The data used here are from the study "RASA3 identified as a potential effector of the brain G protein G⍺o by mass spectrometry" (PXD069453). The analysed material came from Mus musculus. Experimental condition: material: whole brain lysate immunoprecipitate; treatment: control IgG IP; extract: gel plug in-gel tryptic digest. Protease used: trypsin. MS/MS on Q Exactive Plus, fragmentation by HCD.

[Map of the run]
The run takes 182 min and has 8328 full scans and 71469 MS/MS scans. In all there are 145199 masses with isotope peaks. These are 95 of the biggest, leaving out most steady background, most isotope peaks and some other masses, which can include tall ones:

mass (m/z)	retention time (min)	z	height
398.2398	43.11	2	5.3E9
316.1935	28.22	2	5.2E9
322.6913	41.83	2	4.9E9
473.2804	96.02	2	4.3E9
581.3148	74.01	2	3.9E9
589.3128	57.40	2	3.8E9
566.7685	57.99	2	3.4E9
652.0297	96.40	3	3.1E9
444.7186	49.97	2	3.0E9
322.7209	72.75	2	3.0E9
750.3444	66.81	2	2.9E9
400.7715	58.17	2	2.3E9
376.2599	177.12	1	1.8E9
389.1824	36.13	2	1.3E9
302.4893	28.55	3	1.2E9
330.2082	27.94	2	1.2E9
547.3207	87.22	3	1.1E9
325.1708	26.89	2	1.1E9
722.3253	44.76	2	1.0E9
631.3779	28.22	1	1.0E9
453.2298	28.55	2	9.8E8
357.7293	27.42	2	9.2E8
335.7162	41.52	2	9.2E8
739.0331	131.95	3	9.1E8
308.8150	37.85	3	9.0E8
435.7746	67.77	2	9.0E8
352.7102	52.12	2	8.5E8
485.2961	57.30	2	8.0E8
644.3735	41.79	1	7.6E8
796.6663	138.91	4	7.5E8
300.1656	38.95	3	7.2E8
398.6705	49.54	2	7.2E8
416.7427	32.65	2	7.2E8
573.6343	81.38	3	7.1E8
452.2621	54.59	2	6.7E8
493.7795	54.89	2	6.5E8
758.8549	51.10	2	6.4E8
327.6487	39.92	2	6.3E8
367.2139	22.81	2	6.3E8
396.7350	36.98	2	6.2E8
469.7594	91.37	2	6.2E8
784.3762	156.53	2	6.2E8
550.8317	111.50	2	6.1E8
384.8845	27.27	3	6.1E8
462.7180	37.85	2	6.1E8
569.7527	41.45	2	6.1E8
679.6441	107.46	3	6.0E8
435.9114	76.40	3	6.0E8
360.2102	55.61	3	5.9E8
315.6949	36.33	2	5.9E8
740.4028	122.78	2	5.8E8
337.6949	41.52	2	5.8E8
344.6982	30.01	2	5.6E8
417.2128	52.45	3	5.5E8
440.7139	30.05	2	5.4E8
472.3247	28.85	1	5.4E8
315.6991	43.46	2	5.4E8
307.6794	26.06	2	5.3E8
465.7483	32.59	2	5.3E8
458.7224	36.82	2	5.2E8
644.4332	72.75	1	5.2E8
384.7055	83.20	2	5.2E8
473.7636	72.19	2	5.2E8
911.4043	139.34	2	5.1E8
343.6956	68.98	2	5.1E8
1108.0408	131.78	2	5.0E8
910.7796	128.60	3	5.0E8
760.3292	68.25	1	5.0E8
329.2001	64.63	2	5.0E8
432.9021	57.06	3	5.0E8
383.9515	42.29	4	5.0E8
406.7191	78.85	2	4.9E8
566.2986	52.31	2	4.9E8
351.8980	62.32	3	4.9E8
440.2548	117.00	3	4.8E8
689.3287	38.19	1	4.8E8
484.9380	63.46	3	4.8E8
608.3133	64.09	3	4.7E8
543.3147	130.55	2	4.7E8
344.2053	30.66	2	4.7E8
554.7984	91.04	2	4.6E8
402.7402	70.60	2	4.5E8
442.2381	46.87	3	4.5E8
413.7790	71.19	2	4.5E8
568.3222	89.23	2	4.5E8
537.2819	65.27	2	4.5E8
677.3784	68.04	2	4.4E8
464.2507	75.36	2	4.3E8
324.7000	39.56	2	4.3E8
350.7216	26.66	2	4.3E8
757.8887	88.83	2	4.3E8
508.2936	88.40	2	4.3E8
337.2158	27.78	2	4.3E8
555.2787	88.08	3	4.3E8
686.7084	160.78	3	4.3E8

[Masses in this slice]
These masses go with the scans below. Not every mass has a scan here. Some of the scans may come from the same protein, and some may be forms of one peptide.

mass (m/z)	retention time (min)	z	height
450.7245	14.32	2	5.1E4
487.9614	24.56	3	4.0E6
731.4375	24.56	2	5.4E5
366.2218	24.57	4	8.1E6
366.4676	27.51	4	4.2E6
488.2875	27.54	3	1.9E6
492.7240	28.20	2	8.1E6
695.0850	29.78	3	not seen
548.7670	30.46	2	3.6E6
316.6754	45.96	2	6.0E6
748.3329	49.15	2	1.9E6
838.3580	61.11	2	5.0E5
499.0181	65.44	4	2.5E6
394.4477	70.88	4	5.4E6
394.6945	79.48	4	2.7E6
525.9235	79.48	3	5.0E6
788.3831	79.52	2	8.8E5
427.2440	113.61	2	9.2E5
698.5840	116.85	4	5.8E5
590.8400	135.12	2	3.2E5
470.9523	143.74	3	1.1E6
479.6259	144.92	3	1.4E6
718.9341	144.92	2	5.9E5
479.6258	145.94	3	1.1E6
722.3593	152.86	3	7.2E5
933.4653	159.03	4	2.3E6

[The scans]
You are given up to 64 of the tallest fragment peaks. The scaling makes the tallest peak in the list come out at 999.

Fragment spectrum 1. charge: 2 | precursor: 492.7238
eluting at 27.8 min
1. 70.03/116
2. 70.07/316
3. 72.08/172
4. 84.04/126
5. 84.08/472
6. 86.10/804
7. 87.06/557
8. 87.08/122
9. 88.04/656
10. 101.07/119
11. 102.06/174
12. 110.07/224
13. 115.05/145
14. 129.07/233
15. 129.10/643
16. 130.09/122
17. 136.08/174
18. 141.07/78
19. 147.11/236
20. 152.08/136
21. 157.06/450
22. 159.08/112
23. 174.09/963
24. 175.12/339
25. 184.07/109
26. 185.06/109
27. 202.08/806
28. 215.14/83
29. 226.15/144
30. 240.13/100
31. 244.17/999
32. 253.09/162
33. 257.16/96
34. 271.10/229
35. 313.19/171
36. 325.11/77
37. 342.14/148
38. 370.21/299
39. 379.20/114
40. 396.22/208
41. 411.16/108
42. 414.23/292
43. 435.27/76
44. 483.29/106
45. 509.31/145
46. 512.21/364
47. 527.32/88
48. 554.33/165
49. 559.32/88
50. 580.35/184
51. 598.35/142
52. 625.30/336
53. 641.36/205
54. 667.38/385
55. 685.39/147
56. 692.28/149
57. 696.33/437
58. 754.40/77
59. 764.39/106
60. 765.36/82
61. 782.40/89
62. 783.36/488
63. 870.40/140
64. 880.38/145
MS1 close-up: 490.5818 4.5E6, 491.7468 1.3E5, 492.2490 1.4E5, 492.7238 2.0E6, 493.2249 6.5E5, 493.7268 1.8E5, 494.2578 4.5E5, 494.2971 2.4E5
Proposed peptide: not identified

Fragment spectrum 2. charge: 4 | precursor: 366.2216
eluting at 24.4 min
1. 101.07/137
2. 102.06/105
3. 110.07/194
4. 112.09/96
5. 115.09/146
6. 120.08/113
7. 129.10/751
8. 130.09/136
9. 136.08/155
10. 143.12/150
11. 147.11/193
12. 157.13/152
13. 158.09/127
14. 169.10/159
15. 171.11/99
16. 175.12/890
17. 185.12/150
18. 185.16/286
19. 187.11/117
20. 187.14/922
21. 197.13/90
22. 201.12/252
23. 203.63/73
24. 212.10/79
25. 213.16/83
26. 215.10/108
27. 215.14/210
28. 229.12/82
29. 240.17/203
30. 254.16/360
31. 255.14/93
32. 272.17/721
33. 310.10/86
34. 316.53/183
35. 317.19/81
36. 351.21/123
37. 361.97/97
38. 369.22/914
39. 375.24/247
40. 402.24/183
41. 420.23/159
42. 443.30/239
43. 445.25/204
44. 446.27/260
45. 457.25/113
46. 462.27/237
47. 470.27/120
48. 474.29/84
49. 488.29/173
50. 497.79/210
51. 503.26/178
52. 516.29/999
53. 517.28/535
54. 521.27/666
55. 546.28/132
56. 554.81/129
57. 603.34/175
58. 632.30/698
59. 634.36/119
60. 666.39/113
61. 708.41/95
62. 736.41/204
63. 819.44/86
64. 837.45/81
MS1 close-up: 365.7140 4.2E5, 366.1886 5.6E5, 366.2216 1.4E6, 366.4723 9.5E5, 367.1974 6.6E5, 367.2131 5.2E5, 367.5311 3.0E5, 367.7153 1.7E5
Proposed peptide: KKPNATRPVTPPR (0.99)
Source protein: Serine/threonine-protein phosphatase PP1-gamma catalytic subunit (Ppp1cc, P63087)
Fragment assignments: immonium R-NH3 (112.09) | b2^2+ (129.10) | y1-NH3 (158.09) | y1 (175.12) | y3^2+ (185.12) | b2-NH3 (240.17) | y2-H2O (254.16) | y2-NH3 (255.14) | y2 (272.17) | y3-H2O (351.21) | precursor-NH3^4+ (361.97) | y3 (369.22) | y8^2+ (462.27) | y4 (470.27) | b9-NH3^2+ (488.29) | y9^2+ (497.79) | y10^2+ (554.81) | y11^2+ (603.34) | y6 (666.39)

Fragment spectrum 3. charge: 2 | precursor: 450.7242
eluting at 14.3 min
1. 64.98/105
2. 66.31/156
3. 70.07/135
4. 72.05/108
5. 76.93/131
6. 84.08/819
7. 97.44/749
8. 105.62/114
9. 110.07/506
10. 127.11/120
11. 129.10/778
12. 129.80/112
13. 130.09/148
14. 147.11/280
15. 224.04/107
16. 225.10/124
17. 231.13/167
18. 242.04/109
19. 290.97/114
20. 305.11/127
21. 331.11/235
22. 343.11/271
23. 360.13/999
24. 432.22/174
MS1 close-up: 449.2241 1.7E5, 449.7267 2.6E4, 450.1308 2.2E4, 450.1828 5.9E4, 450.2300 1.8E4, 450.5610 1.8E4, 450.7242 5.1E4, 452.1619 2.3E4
Proposed peptide: no peptide assigned

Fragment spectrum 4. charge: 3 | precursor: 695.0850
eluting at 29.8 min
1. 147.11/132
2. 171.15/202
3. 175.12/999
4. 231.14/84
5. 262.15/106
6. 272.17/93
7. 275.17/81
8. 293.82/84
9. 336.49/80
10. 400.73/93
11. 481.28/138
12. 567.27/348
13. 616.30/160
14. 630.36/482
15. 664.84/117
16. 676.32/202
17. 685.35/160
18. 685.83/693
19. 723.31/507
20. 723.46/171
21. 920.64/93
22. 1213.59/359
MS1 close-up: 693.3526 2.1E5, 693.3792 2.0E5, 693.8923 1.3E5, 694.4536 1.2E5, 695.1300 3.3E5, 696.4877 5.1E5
Proposed peptide: unidentified

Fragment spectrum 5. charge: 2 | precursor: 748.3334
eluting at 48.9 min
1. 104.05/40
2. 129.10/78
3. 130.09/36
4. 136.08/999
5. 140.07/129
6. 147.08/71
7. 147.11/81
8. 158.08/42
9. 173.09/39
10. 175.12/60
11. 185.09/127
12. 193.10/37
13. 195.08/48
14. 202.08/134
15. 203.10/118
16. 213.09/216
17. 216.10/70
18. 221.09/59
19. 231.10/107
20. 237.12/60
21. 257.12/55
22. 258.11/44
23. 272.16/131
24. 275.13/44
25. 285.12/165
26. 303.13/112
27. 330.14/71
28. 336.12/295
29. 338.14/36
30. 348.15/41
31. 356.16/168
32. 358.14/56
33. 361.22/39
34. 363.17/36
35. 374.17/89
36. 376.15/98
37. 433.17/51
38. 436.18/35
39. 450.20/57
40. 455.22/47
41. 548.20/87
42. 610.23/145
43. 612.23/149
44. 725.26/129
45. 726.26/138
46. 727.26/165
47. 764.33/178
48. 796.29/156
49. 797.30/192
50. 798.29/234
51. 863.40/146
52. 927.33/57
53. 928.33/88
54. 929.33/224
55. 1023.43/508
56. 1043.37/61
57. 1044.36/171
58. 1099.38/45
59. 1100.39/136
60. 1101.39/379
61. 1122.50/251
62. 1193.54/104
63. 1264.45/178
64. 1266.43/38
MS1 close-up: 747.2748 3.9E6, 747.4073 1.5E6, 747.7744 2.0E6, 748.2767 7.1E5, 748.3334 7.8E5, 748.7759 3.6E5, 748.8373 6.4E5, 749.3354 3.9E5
Proposed peptide: SNTAVC[+57.0215]VC[+57.0215]NESVR (0.99)
Source protein: Rho GTPase-activating protein 21 (Arhgap21, Q6DFV3)
Fragment assignments: y1 (175.12) | b2 (202.08) | int TAV (272.16) | a3 (275.13) | b3-H2O (285.12) | b3 (303.13) | b4-H2O (356.16) | y3 (361.22) | b4 (374.17) | b5-H2O (455.22) | y6 (764.33) | y7 (863.40) | y8 (1023.43) | y9 (1122.50) | y10 (1193.54)

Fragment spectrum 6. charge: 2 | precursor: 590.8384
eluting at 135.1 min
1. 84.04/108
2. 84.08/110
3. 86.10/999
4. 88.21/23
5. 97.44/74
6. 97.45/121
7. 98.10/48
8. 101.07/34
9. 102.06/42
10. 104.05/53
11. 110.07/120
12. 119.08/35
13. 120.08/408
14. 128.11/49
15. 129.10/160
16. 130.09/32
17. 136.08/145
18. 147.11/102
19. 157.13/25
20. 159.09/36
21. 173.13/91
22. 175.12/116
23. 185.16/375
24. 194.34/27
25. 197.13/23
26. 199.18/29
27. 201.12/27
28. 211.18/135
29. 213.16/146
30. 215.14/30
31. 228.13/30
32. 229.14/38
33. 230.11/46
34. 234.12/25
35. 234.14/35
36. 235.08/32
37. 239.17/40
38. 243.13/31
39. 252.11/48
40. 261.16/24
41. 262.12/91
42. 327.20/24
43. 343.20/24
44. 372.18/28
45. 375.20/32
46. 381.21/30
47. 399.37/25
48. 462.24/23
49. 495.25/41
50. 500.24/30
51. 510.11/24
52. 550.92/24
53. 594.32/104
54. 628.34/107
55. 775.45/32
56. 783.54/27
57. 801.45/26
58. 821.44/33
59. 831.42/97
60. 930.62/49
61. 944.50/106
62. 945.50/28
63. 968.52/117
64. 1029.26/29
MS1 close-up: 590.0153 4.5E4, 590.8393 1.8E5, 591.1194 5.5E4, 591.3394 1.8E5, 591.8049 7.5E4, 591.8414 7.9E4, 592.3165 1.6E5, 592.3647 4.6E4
Proposed peptide: VIFNIVNFSK (0.99)
Source protein: Cytosolic carboxypeptidase 6 (Agbl4, Q09LZ8)
Fragment assignments: immonium K-NH3 (84.08) | immonium L/I (86.10) | immonium F (120.08) | y1-H2O (129.10) | y1-NH3 (130.09) | y1 (147.11) | a2 (185.16) | b2 (213.16) | int NI (228.13) | int FN-CO (234.12) | y2 (234.14) | int IF (261.16) | int FN (262.12) | int NIV (327.20) | int IFN (375.20) | y3 (381.21) | y4 (495.25) | y5 (594.32) | y7 (821.44) | y8 (968.52)

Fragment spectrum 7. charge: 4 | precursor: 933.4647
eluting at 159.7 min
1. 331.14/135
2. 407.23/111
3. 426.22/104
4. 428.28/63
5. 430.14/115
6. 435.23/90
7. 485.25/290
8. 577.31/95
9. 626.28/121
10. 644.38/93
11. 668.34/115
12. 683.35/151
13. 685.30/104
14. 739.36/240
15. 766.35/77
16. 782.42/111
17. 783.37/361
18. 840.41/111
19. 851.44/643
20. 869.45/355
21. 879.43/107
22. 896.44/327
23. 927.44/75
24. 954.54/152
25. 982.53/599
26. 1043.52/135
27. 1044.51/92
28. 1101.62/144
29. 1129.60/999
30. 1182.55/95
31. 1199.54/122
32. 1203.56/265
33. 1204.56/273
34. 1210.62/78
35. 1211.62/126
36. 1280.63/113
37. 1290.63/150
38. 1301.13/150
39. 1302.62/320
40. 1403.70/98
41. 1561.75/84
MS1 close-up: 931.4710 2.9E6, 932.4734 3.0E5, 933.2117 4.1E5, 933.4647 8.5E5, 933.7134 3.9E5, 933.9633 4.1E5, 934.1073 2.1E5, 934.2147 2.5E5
Proposed peptide: not identified

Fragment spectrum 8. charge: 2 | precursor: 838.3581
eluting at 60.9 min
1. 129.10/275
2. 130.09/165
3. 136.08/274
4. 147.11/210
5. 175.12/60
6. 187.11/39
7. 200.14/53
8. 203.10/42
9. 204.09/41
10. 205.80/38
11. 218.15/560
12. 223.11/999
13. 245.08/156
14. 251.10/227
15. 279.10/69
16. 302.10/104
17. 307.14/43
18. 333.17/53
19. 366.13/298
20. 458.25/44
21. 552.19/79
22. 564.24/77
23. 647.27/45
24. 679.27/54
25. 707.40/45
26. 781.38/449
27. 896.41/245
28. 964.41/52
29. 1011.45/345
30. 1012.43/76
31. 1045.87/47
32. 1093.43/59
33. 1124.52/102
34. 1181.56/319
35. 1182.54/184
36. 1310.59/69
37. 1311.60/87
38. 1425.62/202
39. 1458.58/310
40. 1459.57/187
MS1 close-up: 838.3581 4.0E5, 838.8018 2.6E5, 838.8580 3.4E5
Proposed peptide: SYDEGLDDYREDAK (0.99)
Source protein: Rho GTPase-activating protein 21 (Arhgap21, Q6DFV3)
Fragment assignments: y1-H2O (129.10) | y1-NH3 (130.09) | immonium Y (136.08) | y1 (147.11) | y2-H2O (200.14) | y2 (218.15) | a2 (223.11) | int DE (245.08) | b2 (251.10) | int YD (279.10) | int DEG (302.10) | y3 (333.17) | b3 (366.13) | b5 (552.19) | b6-H2O (647.27) | y6 (781.38) | y7 (896.41) | y8 (1011.45) | y9 (1124.52) | y10 (1181.56) | y11 (1310.59) | y11 M+1 (1311.60) | y12 (1425.62) | b12 (1458.58)

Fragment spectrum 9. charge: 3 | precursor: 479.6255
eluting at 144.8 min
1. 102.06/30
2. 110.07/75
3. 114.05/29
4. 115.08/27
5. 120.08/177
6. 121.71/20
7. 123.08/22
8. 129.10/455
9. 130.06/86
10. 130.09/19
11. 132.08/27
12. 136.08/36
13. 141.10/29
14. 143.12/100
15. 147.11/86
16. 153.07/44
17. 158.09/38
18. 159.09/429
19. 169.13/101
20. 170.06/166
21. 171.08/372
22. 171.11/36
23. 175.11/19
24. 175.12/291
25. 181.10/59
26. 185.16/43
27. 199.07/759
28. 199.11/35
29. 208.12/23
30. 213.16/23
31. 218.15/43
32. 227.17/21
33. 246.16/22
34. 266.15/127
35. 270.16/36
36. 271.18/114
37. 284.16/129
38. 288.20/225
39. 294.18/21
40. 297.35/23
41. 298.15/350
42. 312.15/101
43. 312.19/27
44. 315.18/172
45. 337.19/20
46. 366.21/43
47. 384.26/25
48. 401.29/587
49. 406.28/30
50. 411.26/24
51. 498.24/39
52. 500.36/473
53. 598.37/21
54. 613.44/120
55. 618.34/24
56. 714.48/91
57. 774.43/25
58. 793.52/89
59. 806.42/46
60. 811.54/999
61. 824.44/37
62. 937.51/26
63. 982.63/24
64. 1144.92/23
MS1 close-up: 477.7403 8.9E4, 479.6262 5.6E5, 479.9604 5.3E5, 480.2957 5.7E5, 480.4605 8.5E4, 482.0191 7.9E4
Proposed peptide: [+26.0157]-DGIWKPTLVILR (0.85)
Source protein: Actin-related protein 2/3 complex subunit 1A (Arpc1a, Q9R0Q6)
Fragment assignments: a1 (114.05) | int GI-CO (143.12) | y1-NH3 (158.09) | immonium W (159.09) | a2 (171.08) | int GI (171.11) | y1 (175.12) | int PT-H2O (181.10) | int LV-CO (185.16) | b2 (199.07) | int PT (199.11) | int LV (213.16) | int IL (227.17) | y2-NH3 (271.18) | a3 (284.16) | y2 (288.20) | b3 (312.15) | int PTL (312.19) | int WK (315.18) | y3-NH3 (384.26) | y3 (401.29) | y7^2+ (406.28) | int PTLV (411.26) | b4 (498.24) | y4 (500.36) | y5 (613.44) | y6 (714.48) | y7-H2O (793.52) | b7-H2O (806.42) | y7 (811.54) | b7 (824.44) | b8 (937.51)

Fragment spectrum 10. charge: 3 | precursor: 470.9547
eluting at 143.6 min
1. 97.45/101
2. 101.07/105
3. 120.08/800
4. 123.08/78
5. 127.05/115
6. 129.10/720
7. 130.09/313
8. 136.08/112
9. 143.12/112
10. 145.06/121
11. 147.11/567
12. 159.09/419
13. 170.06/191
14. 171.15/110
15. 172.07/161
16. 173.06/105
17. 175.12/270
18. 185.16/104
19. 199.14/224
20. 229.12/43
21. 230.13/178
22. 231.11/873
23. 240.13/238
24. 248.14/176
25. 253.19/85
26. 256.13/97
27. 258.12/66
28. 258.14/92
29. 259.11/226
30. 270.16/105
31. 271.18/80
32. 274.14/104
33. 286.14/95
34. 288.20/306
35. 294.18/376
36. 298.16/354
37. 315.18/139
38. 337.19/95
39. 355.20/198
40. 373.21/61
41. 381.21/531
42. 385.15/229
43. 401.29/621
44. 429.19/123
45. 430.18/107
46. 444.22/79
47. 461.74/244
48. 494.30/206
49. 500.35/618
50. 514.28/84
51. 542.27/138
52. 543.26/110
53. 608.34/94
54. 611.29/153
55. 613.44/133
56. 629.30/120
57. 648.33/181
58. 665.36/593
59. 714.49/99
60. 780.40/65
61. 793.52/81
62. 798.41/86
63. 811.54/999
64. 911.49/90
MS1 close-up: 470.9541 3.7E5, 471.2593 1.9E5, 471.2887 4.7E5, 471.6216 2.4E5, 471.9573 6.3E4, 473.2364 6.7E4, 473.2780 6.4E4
Relative to scan 9, this peptide measures about 26.01 Da lighter. Recurring here: that scan's y1, y2, y3, y4, y5, y6 and y7. Moved by the same mass: that scan's b2 to 173.06, b3 to 286.14, b7 to 798.41, b8 to 911.49.
Proposed peptide: DGIWKPTLVILR (0.99)
Source protein: Actin-related protein 2/3 complex subunit 1A (Arpc1a, Q9R0Q6)
Fragment assignments: a2 (145.06) | immonium W (159.09) | b2 (173.06) | y1 (175.12) | a3 (258.14) | y2-NH3 (271.18) | b3 (286.14) | y2 (288.20) | y3 (401.29) | y4 (500.35) | y5 (613.44) | y6 (714.49) | b7-H2O (780.40) | b7 (798.41) | y7 (811.54) | b8 (911.49)

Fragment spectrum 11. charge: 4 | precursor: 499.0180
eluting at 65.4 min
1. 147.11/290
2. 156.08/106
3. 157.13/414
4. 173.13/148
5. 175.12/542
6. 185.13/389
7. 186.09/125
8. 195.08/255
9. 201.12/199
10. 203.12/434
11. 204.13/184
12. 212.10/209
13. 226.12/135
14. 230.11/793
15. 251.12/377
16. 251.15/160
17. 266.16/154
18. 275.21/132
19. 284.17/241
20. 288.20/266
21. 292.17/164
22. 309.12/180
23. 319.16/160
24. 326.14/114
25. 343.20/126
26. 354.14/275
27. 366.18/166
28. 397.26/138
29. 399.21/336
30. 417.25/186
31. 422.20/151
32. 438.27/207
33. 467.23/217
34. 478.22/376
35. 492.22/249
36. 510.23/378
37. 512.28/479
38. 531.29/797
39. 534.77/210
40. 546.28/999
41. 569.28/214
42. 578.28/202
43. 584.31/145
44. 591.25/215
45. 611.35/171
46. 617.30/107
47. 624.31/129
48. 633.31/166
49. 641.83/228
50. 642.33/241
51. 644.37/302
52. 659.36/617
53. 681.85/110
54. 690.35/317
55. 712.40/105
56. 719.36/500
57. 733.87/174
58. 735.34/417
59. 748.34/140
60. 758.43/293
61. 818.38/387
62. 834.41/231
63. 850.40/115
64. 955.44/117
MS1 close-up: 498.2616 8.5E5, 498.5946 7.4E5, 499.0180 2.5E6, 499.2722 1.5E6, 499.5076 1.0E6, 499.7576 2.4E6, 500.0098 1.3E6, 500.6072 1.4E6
Proposed peptide: TQIALSPN[+0.9840]NHEVHIYKK (0.85) or TQIALSPNN[+0.9840]HEVHIYKK (0.10)
The fragments leave the site open.
Source protein: Actin-related protein 2/3 complex subunit 1A (Arpc1a, Q9R0Q6)
Fragment assignments (best match): y1 (147.11) | b2-H2O (212.10) | b2 (230.11) | y2 (275.21) | b3 (343.20) | y3 (438.27) | y9^2+ (584.31) | y10-NH3^2+ (633.31) | y10^2+ (641.83) | y11-NH3^2+ (681.85) | y11^2+ (690.35) | y12^2+ (733.87)

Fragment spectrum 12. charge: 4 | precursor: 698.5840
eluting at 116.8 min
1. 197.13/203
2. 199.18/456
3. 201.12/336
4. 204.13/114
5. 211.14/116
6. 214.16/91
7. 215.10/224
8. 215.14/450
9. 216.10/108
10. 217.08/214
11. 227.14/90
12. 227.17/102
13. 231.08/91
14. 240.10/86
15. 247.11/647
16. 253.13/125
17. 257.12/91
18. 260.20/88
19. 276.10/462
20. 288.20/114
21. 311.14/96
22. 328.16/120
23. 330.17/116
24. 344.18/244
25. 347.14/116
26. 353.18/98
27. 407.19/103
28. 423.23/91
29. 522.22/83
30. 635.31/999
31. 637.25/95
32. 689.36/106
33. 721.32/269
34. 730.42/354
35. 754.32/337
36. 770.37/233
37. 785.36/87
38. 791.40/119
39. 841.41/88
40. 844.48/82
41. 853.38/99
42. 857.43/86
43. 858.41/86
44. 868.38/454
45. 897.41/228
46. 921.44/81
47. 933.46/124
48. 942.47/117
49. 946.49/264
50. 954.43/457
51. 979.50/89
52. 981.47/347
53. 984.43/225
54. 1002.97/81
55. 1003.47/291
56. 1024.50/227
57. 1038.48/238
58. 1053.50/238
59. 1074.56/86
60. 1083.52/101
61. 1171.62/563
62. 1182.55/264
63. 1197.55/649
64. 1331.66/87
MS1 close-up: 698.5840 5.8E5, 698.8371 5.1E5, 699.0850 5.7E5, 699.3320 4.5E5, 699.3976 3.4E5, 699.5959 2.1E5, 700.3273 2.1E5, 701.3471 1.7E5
Proposed peptide: SGMAQQIAYEMHLEQQSEGELQKR (0.90)
Source protein: Ral GTPase-activating protein subunit beta (Ralgapb, Q8BQZ4)
Fragment assignments: b3 (276.10) | b4 (347.14) | y6 (730.42) | y13^2+ (791.40) | y15^2+ (921.44) | y8 (946.49) | y16^2+ (1002.97) | y17^2+ (1038.48) | y9 (1074.56) | y11 (1331.66)

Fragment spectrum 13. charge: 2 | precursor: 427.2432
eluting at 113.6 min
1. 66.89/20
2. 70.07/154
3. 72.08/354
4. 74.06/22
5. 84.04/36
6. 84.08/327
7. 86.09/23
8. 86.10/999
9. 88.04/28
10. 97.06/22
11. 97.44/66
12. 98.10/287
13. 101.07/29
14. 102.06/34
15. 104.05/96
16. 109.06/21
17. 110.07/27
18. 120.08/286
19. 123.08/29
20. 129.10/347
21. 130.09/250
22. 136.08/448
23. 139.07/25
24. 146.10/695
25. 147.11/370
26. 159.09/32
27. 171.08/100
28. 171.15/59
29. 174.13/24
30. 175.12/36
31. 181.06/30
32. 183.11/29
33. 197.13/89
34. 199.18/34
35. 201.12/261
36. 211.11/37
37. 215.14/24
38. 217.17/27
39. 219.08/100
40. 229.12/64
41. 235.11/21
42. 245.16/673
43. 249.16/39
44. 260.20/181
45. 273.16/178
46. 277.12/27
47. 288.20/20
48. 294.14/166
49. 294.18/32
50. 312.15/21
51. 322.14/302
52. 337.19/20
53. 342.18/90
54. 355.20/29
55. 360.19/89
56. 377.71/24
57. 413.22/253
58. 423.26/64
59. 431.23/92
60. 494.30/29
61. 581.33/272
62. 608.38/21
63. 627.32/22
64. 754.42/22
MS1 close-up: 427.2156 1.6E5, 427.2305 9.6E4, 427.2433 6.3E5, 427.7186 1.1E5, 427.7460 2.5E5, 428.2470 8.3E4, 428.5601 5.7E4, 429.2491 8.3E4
Proposed peptide: no peptide assigned

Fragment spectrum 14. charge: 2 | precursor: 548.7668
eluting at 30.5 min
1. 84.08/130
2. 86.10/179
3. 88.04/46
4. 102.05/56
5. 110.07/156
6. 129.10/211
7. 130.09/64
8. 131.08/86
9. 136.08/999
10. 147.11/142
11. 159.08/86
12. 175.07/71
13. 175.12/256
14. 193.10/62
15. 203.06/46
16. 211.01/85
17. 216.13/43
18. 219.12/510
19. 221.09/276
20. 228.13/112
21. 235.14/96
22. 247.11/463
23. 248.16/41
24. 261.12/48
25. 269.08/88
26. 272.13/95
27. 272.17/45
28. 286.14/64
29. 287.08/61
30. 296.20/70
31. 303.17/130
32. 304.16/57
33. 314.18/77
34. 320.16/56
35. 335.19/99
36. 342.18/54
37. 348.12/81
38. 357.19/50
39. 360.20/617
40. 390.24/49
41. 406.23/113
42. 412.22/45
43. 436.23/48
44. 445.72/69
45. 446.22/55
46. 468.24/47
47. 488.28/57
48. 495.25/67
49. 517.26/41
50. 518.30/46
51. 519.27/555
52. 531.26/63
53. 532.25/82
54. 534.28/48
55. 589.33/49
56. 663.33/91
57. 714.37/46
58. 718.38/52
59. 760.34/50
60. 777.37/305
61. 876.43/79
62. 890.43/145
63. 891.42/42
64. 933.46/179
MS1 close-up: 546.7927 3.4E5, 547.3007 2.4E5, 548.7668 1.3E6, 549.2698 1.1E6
Proposed peptide: YGVNEQASTK (0.99)
Source protein: Rho GTPase-activating protein 21 (Arhgap21, Q6DFV3)
Fragment assignments: immonium K-NH3 (84.08) | immonium E (102.05) | y1-H2O (129.10) | y1-NH3 (130.09) | immonium Y (136.08) | y1 (147.11) | a2 (193.10) | b2 (221.09) | y2 (248.16) | b3 (320.16) | y3 (335.19) | y4 (406.23) | y5-NH3 (517.26) | y5 (534.28) | y6 (663.33) | y7-NH3 (760.34) | y7 (777.37) | y8 (876.43) | y9 (933.46)

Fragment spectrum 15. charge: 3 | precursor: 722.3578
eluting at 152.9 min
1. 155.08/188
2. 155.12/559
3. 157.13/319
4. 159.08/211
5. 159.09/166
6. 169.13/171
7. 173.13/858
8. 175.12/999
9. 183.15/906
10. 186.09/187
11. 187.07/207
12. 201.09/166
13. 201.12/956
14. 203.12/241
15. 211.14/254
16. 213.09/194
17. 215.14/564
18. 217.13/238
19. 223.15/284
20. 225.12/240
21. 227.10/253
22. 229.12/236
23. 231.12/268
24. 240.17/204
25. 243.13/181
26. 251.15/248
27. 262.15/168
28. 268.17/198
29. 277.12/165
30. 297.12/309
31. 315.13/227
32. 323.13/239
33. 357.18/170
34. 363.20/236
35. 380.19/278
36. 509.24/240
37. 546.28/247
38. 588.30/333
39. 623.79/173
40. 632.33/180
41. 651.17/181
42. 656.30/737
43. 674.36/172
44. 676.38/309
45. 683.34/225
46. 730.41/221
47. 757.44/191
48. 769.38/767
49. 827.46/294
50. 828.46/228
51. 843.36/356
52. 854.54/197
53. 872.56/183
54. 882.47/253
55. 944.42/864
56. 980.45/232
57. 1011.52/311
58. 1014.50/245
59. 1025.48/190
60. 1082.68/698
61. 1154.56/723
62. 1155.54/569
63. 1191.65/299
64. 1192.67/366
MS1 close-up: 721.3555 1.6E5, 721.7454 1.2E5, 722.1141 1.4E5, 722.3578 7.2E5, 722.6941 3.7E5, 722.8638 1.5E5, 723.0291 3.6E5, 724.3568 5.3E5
Proposed peptide: [+43.0058]-SLHQFLLEPITC[+57.0215]HAWNR (0.45)
Source protein: Actin-related protein 2/3 complex subunit 1A (Arpc1a, Q9R0Q6), if the peptide is right
Fragment assignments: immonium W (159.09) | y1 (175.12) | b4 (509.24) | y4 (546.28) | b5 (656.30) | y5 (683.34) | b6 (769.38) | y6 (843.36) | b7 (882.47) | y7 (944.42) | b8 (1011.52) | y9 (1154.56)

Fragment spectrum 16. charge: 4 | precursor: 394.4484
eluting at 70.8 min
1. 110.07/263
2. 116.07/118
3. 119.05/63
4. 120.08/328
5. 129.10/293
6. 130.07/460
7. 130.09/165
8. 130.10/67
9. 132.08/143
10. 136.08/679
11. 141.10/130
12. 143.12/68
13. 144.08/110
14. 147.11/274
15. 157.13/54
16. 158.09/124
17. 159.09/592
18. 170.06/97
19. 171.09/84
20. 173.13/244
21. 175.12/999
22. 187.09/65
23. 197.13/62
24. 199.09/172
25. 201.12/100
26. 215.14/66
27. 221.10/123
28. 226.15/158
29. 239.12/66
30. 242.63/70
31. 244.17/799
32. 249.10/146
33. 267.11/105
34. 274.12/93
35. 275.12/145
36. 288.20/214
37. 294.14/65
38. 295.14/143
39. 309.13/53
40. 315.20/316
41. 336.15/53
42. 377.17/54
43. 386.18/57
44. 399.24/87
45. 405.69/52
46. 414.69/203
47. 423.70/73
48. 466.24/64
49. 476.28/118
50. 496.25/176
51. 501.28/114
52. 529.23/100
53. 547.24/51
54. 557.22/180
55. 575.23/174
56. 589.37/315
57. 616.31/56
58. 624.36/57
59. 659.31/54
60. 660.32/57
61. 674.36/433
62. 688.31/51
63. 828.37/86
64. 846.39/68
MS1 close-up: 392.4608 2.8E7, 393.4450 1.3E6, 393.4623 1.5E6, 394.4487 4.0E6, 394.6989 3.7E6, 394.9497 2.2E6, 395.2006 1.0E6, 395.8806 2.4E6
Proposed peptide: EHNGHITGIDWAPK (0.99)
Source protein: Actin-related protein 2/3 complex subunit 1A (Arpc1a, Q9R0Q6)
Fragment assignments: immonium H (110.07) | y1-H2O (129.10) | y1-NH3 (130.09) | y1 (147.11) | immonium W (159.09) | y2-H2O (226.15) | a2 (239.12) | y4-NH3^2+ (242.63) | y2 (244.17) | b2-H2O (249.10) | b2 (267.11) | int HNG (309.13) | y3 (315.20) | b6-NH3^2+ (336.15) | b7-H2O^2+ (386.18) | b8-H2O^2+ (414.69) | b8^2+ (423.70) | y4 (501.28) | a5 (547.24) | b5-H2O (557.22) | b5 (575.23) | y5 (616.31) | a6 (660.32) | b6 (688.31) | b8-H2O (828.37) | b8 (846.39)

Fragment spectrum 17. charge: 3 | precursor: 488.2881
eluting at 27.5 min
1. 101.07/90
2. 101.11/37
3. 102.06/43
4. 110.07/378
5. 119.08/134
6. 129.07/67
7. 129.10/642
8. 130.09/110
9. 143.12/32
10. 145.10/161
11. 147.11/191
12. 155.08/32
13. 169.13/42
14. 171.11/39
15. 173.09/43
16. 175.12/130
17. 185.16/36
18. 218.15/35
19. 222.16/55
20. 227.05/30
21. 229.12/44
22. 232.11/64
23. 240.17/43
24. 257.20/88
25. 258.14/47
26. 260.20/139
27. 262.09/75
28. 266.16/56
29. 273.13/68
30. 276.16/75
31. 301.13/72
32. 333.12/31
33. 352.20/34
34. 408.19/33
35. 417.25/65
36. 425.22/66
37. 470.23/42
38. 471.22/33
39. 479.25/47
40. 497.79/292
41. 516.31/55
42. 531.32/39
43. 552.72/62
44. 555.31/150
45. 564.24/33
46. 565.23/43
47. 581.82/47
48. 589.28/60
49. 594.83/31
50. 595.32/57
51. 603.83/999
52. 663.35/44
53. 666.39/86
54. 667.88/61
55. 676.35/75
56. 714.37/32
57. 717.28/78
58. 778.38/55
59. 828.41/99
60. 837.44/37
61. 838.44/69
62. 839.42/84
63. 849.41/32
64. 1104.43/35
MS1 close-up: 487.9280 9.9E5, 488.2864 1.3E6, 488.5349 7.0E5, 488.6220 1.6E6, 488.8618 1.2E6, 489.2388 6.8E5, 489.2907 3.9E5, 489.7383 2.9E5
Compared with scan 2, the neutral mass is about 0.99 Da heavier. Shared peaks include scan 2's b2^2+, y1, y6 and y9^2+. Shifted by that mass, divided by the ion's charge: that scan's y10^2+ to 555.31, y11^2+ to 603.83.
Proposed peptide: KKPN[+0.9840]ATRPVTPPR (0.99)
Source protein: Serine/threonine-protein phosphatase PP1-gamma catalytic subunit (Ppp1cc, P63087)
Fragment assignments: a1 (101.11) | b2^2+ (129.10) | int AT-CO (145.10) | int AT-H2O (155.08) | int AT (173.09) | y1 (175.12) | b2-NH3 (240.17) | b2 (257.20) | y3-NH3 (352.20) | y9^2+ (497.79) | y10^2+ (555.31) | y11-H2O^2+ (594.83) | y11-NH3^2+ (595.32) | y11^2+ (603.83) | y6 (666.39) | y12^2+ (667.88)

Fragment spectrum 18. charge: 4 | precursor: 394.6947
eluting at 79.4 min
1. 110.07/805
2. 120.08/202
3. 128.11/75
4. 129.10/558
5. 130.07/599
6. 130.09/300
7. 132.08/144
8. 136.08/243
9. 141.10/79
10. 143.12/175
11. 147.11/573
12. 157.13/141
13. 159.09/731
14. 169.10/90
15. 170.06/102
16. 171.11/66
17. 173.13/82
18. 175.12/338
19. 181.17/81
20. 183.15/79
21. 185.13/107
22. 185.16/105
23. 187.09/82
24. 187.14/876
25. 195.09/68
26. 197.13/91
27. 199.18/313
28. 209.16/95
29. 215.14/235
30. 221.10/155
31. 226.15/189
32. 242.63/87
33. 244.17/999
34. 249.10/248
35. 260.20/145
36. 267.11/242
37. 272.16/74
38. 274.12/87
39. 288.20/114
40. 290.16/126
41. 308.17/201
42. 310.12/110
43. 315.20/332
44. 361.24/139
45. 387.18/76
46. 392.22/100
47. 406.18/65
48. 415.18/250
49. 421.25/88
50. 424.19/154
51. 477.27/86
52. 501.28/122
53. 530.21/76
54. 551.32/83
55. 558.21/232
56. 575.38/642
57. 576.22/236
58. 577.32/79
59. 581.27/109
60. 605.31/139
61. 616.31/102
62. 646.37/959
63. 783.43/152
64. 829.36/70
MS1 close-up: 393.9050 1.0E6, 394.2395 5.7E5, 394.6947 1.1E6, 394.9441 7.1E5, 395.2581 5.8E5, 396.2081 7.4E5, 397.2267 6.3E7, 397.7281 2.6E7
Relative to scan 16, this peptide measures about 0.99 Da heavier. The peaks in common include that scan's b2, y1, y2, y3, y4 and y5. Shifted by that mass, divided by the ion's charge: scan 16's b5 to 576.22, b8^2+ to 424.19.
Proposed peptide: EHN[+0.9840]GHITGIDWAPK (0.95)
Source protein: Actin-related protein 2/3 complex subunit 1A (Arpc1a, Q9R0Q6)
Fragment assignments: immonium H (110.07) | y1-H2O (129.10) | y1-NH3 (130.09) | y1 (147.11) | immonium W (159.09) | y2-H2O (226.15) | y4-NH3^2+ (242.63) | y2 (244.17) | b2-H2O (249.10) | b2 (267.11) | int ITG (272.16) | int GHI (308.17) | int HN[+0.9840]G (310.12) | y3 (315.20) | int TGID (387.18) | b8-H2O^2+ (415.18) | b8^2+ (424.19) | y4 (501.28) | b5-H2O (558.21) | b5 (576.22) | y5 (616.31) | b8-H2O (829.36)

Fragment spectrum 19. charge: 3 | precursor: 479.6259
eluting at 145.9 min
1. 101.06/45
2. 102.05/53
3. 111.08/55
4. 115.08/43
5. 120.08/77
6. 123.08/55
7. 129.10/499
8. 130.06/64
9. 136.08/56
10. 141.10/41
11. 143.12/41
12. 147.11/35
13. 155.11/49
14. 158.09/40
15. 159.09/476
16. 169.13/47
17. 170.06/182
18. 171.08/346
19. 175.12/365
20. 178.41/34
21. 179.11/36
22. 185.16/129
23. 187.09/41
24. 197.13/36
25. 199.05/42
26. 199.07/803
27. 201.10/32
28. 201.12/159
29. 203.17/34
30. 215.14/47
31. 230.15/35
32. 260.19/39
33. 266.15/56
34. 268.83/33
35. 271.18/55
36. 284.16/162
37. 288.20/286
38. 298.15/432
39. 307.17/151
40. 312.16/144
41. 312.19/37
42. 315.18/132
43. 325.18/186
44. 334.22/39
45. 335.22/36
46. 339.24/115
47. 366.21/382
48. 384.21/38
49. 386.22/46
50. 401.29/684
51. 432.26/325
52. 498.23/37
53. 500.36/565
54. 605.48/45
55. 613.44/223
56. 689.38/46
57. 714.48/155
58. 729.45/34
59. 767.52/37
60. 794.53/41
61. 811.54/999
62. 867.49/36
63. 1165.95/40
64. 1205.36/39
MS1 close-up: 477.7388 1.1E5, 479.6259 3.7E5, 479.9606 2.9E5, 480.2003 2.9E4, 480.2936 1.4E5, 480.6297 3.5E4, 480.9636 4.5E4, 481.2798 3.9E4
Same precursor as scan 9. The peaks in common include scan 9's b4, y1, y2, y3, y4, y5, y6 and y7.
Proposed peptide: [+26.0157]-DGIWKPTLVILR (0.85)
Source protein: Actin-related protein 2/3 complex subunit 1A (Arpc1a, Q9R0Q6)
Fragment assignments: y1-NH3 (158.09) | immonium W (159.09) | a2 (171.08) | y1 (175.12) | int TL-H2O (197.13) | b2 (199.07) | int TL (215.14) | y2-NH3 (271.18) | a3 (284.16) | y2 (288.20) | b3 (312.16) | int PTL (312.19) | int WK (315.18) | y3 (401.29) | b4 (498.23) | y4 (500.36) | y5 (613.44) | y6 (714.48) | y7 (811.54)

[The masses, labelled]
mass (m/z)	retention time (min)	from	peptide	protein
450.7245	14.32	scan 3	not assigned	-
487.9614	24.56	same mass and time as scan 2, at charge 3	KKPNATRPVTPPR	Ppp1cc
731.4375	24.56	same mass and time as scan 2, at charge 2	KKPNATRPVTPPR	Ppp1cc
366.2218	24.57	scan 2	KKPNATRPVTPPR	Ppp1cc
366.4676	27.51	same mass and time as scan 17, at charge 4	KKPN[+0.9840]ATRPVTPPR	Ppp1cc
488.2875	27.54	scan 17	KKPN[+0.9840]ATRPVTPPR	Ppp1cc
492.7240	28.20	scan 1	not assigned	-
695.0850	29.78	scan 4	not assigned	-
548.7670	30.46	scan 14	YGVNEQASTK	Arhgap21
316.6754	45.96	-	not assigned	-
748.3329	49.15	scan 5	SNTAVC[+57.0215]VC[+57.0215]NESVR	Arhgap21
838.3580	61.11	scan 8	SYDEGLDDYREDAK	Arhgap21
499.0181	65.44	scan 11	TQIALSPN[+0.9840]NHEVHIYKK (site uncertain)	Arpc1a
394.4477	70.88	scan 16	EHNGHITGIDWAPK	Arpc1a
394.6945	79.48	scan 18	EHN[+0.9840]GHITGIDWAPK	Arpc1a
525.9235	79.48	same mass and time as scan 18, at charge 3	EHN[+0.9840]GHITGIDWAPK	Arpc1a
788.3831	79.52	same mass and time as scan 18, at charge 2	EHN[+0.9840]GHITGIDWAPK	Arpc1a
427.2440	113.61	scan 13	not assigned	-
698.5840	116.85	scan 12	SGMAQQIAYEMHLEQQSEGELQKR	Ralgapb
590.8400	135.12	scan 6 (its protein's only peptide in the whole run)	VIFNIVNFSK	Agbl4 (rests on one peptide)
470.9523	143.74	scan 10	DGIWKPTLVILR	Arpc1a
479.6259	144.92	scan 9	[+26.0157]-DGIWKPTLVILR	Arpc1a
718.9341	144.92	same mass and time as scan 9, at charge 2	[+26.0157]-DGIWKPTLVILR	Arpc1a
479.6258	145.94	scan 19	[+26.0157]-DGIWKPTLVILR	Arpc1a
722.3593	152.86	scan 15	[+43.0058]-SLHQFLLEPITC[+57.0215]HAWNR (only a guess)	Arpc1a, if the peptide is right
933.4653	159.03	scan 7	not assigned	-

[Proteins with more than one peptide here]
- Scans 5, 8 and 14: 3 peptides of Rho GTPase-activating protein 21 (Arhgap21, Q6DFV3). These scans cover residues 256-268, 299-308 and 875-888 of its 1945 residues.
- Scans 9, 10, 11, 16, 18 and 19: 3 peptides of Actin-related protein 2/3 complex subunit 1A (Arpc1a, Q9R0Q6). These scans cover residues 21-37, 50-63 and 83-94 of its 370 residues. Scan 15 may belong here too.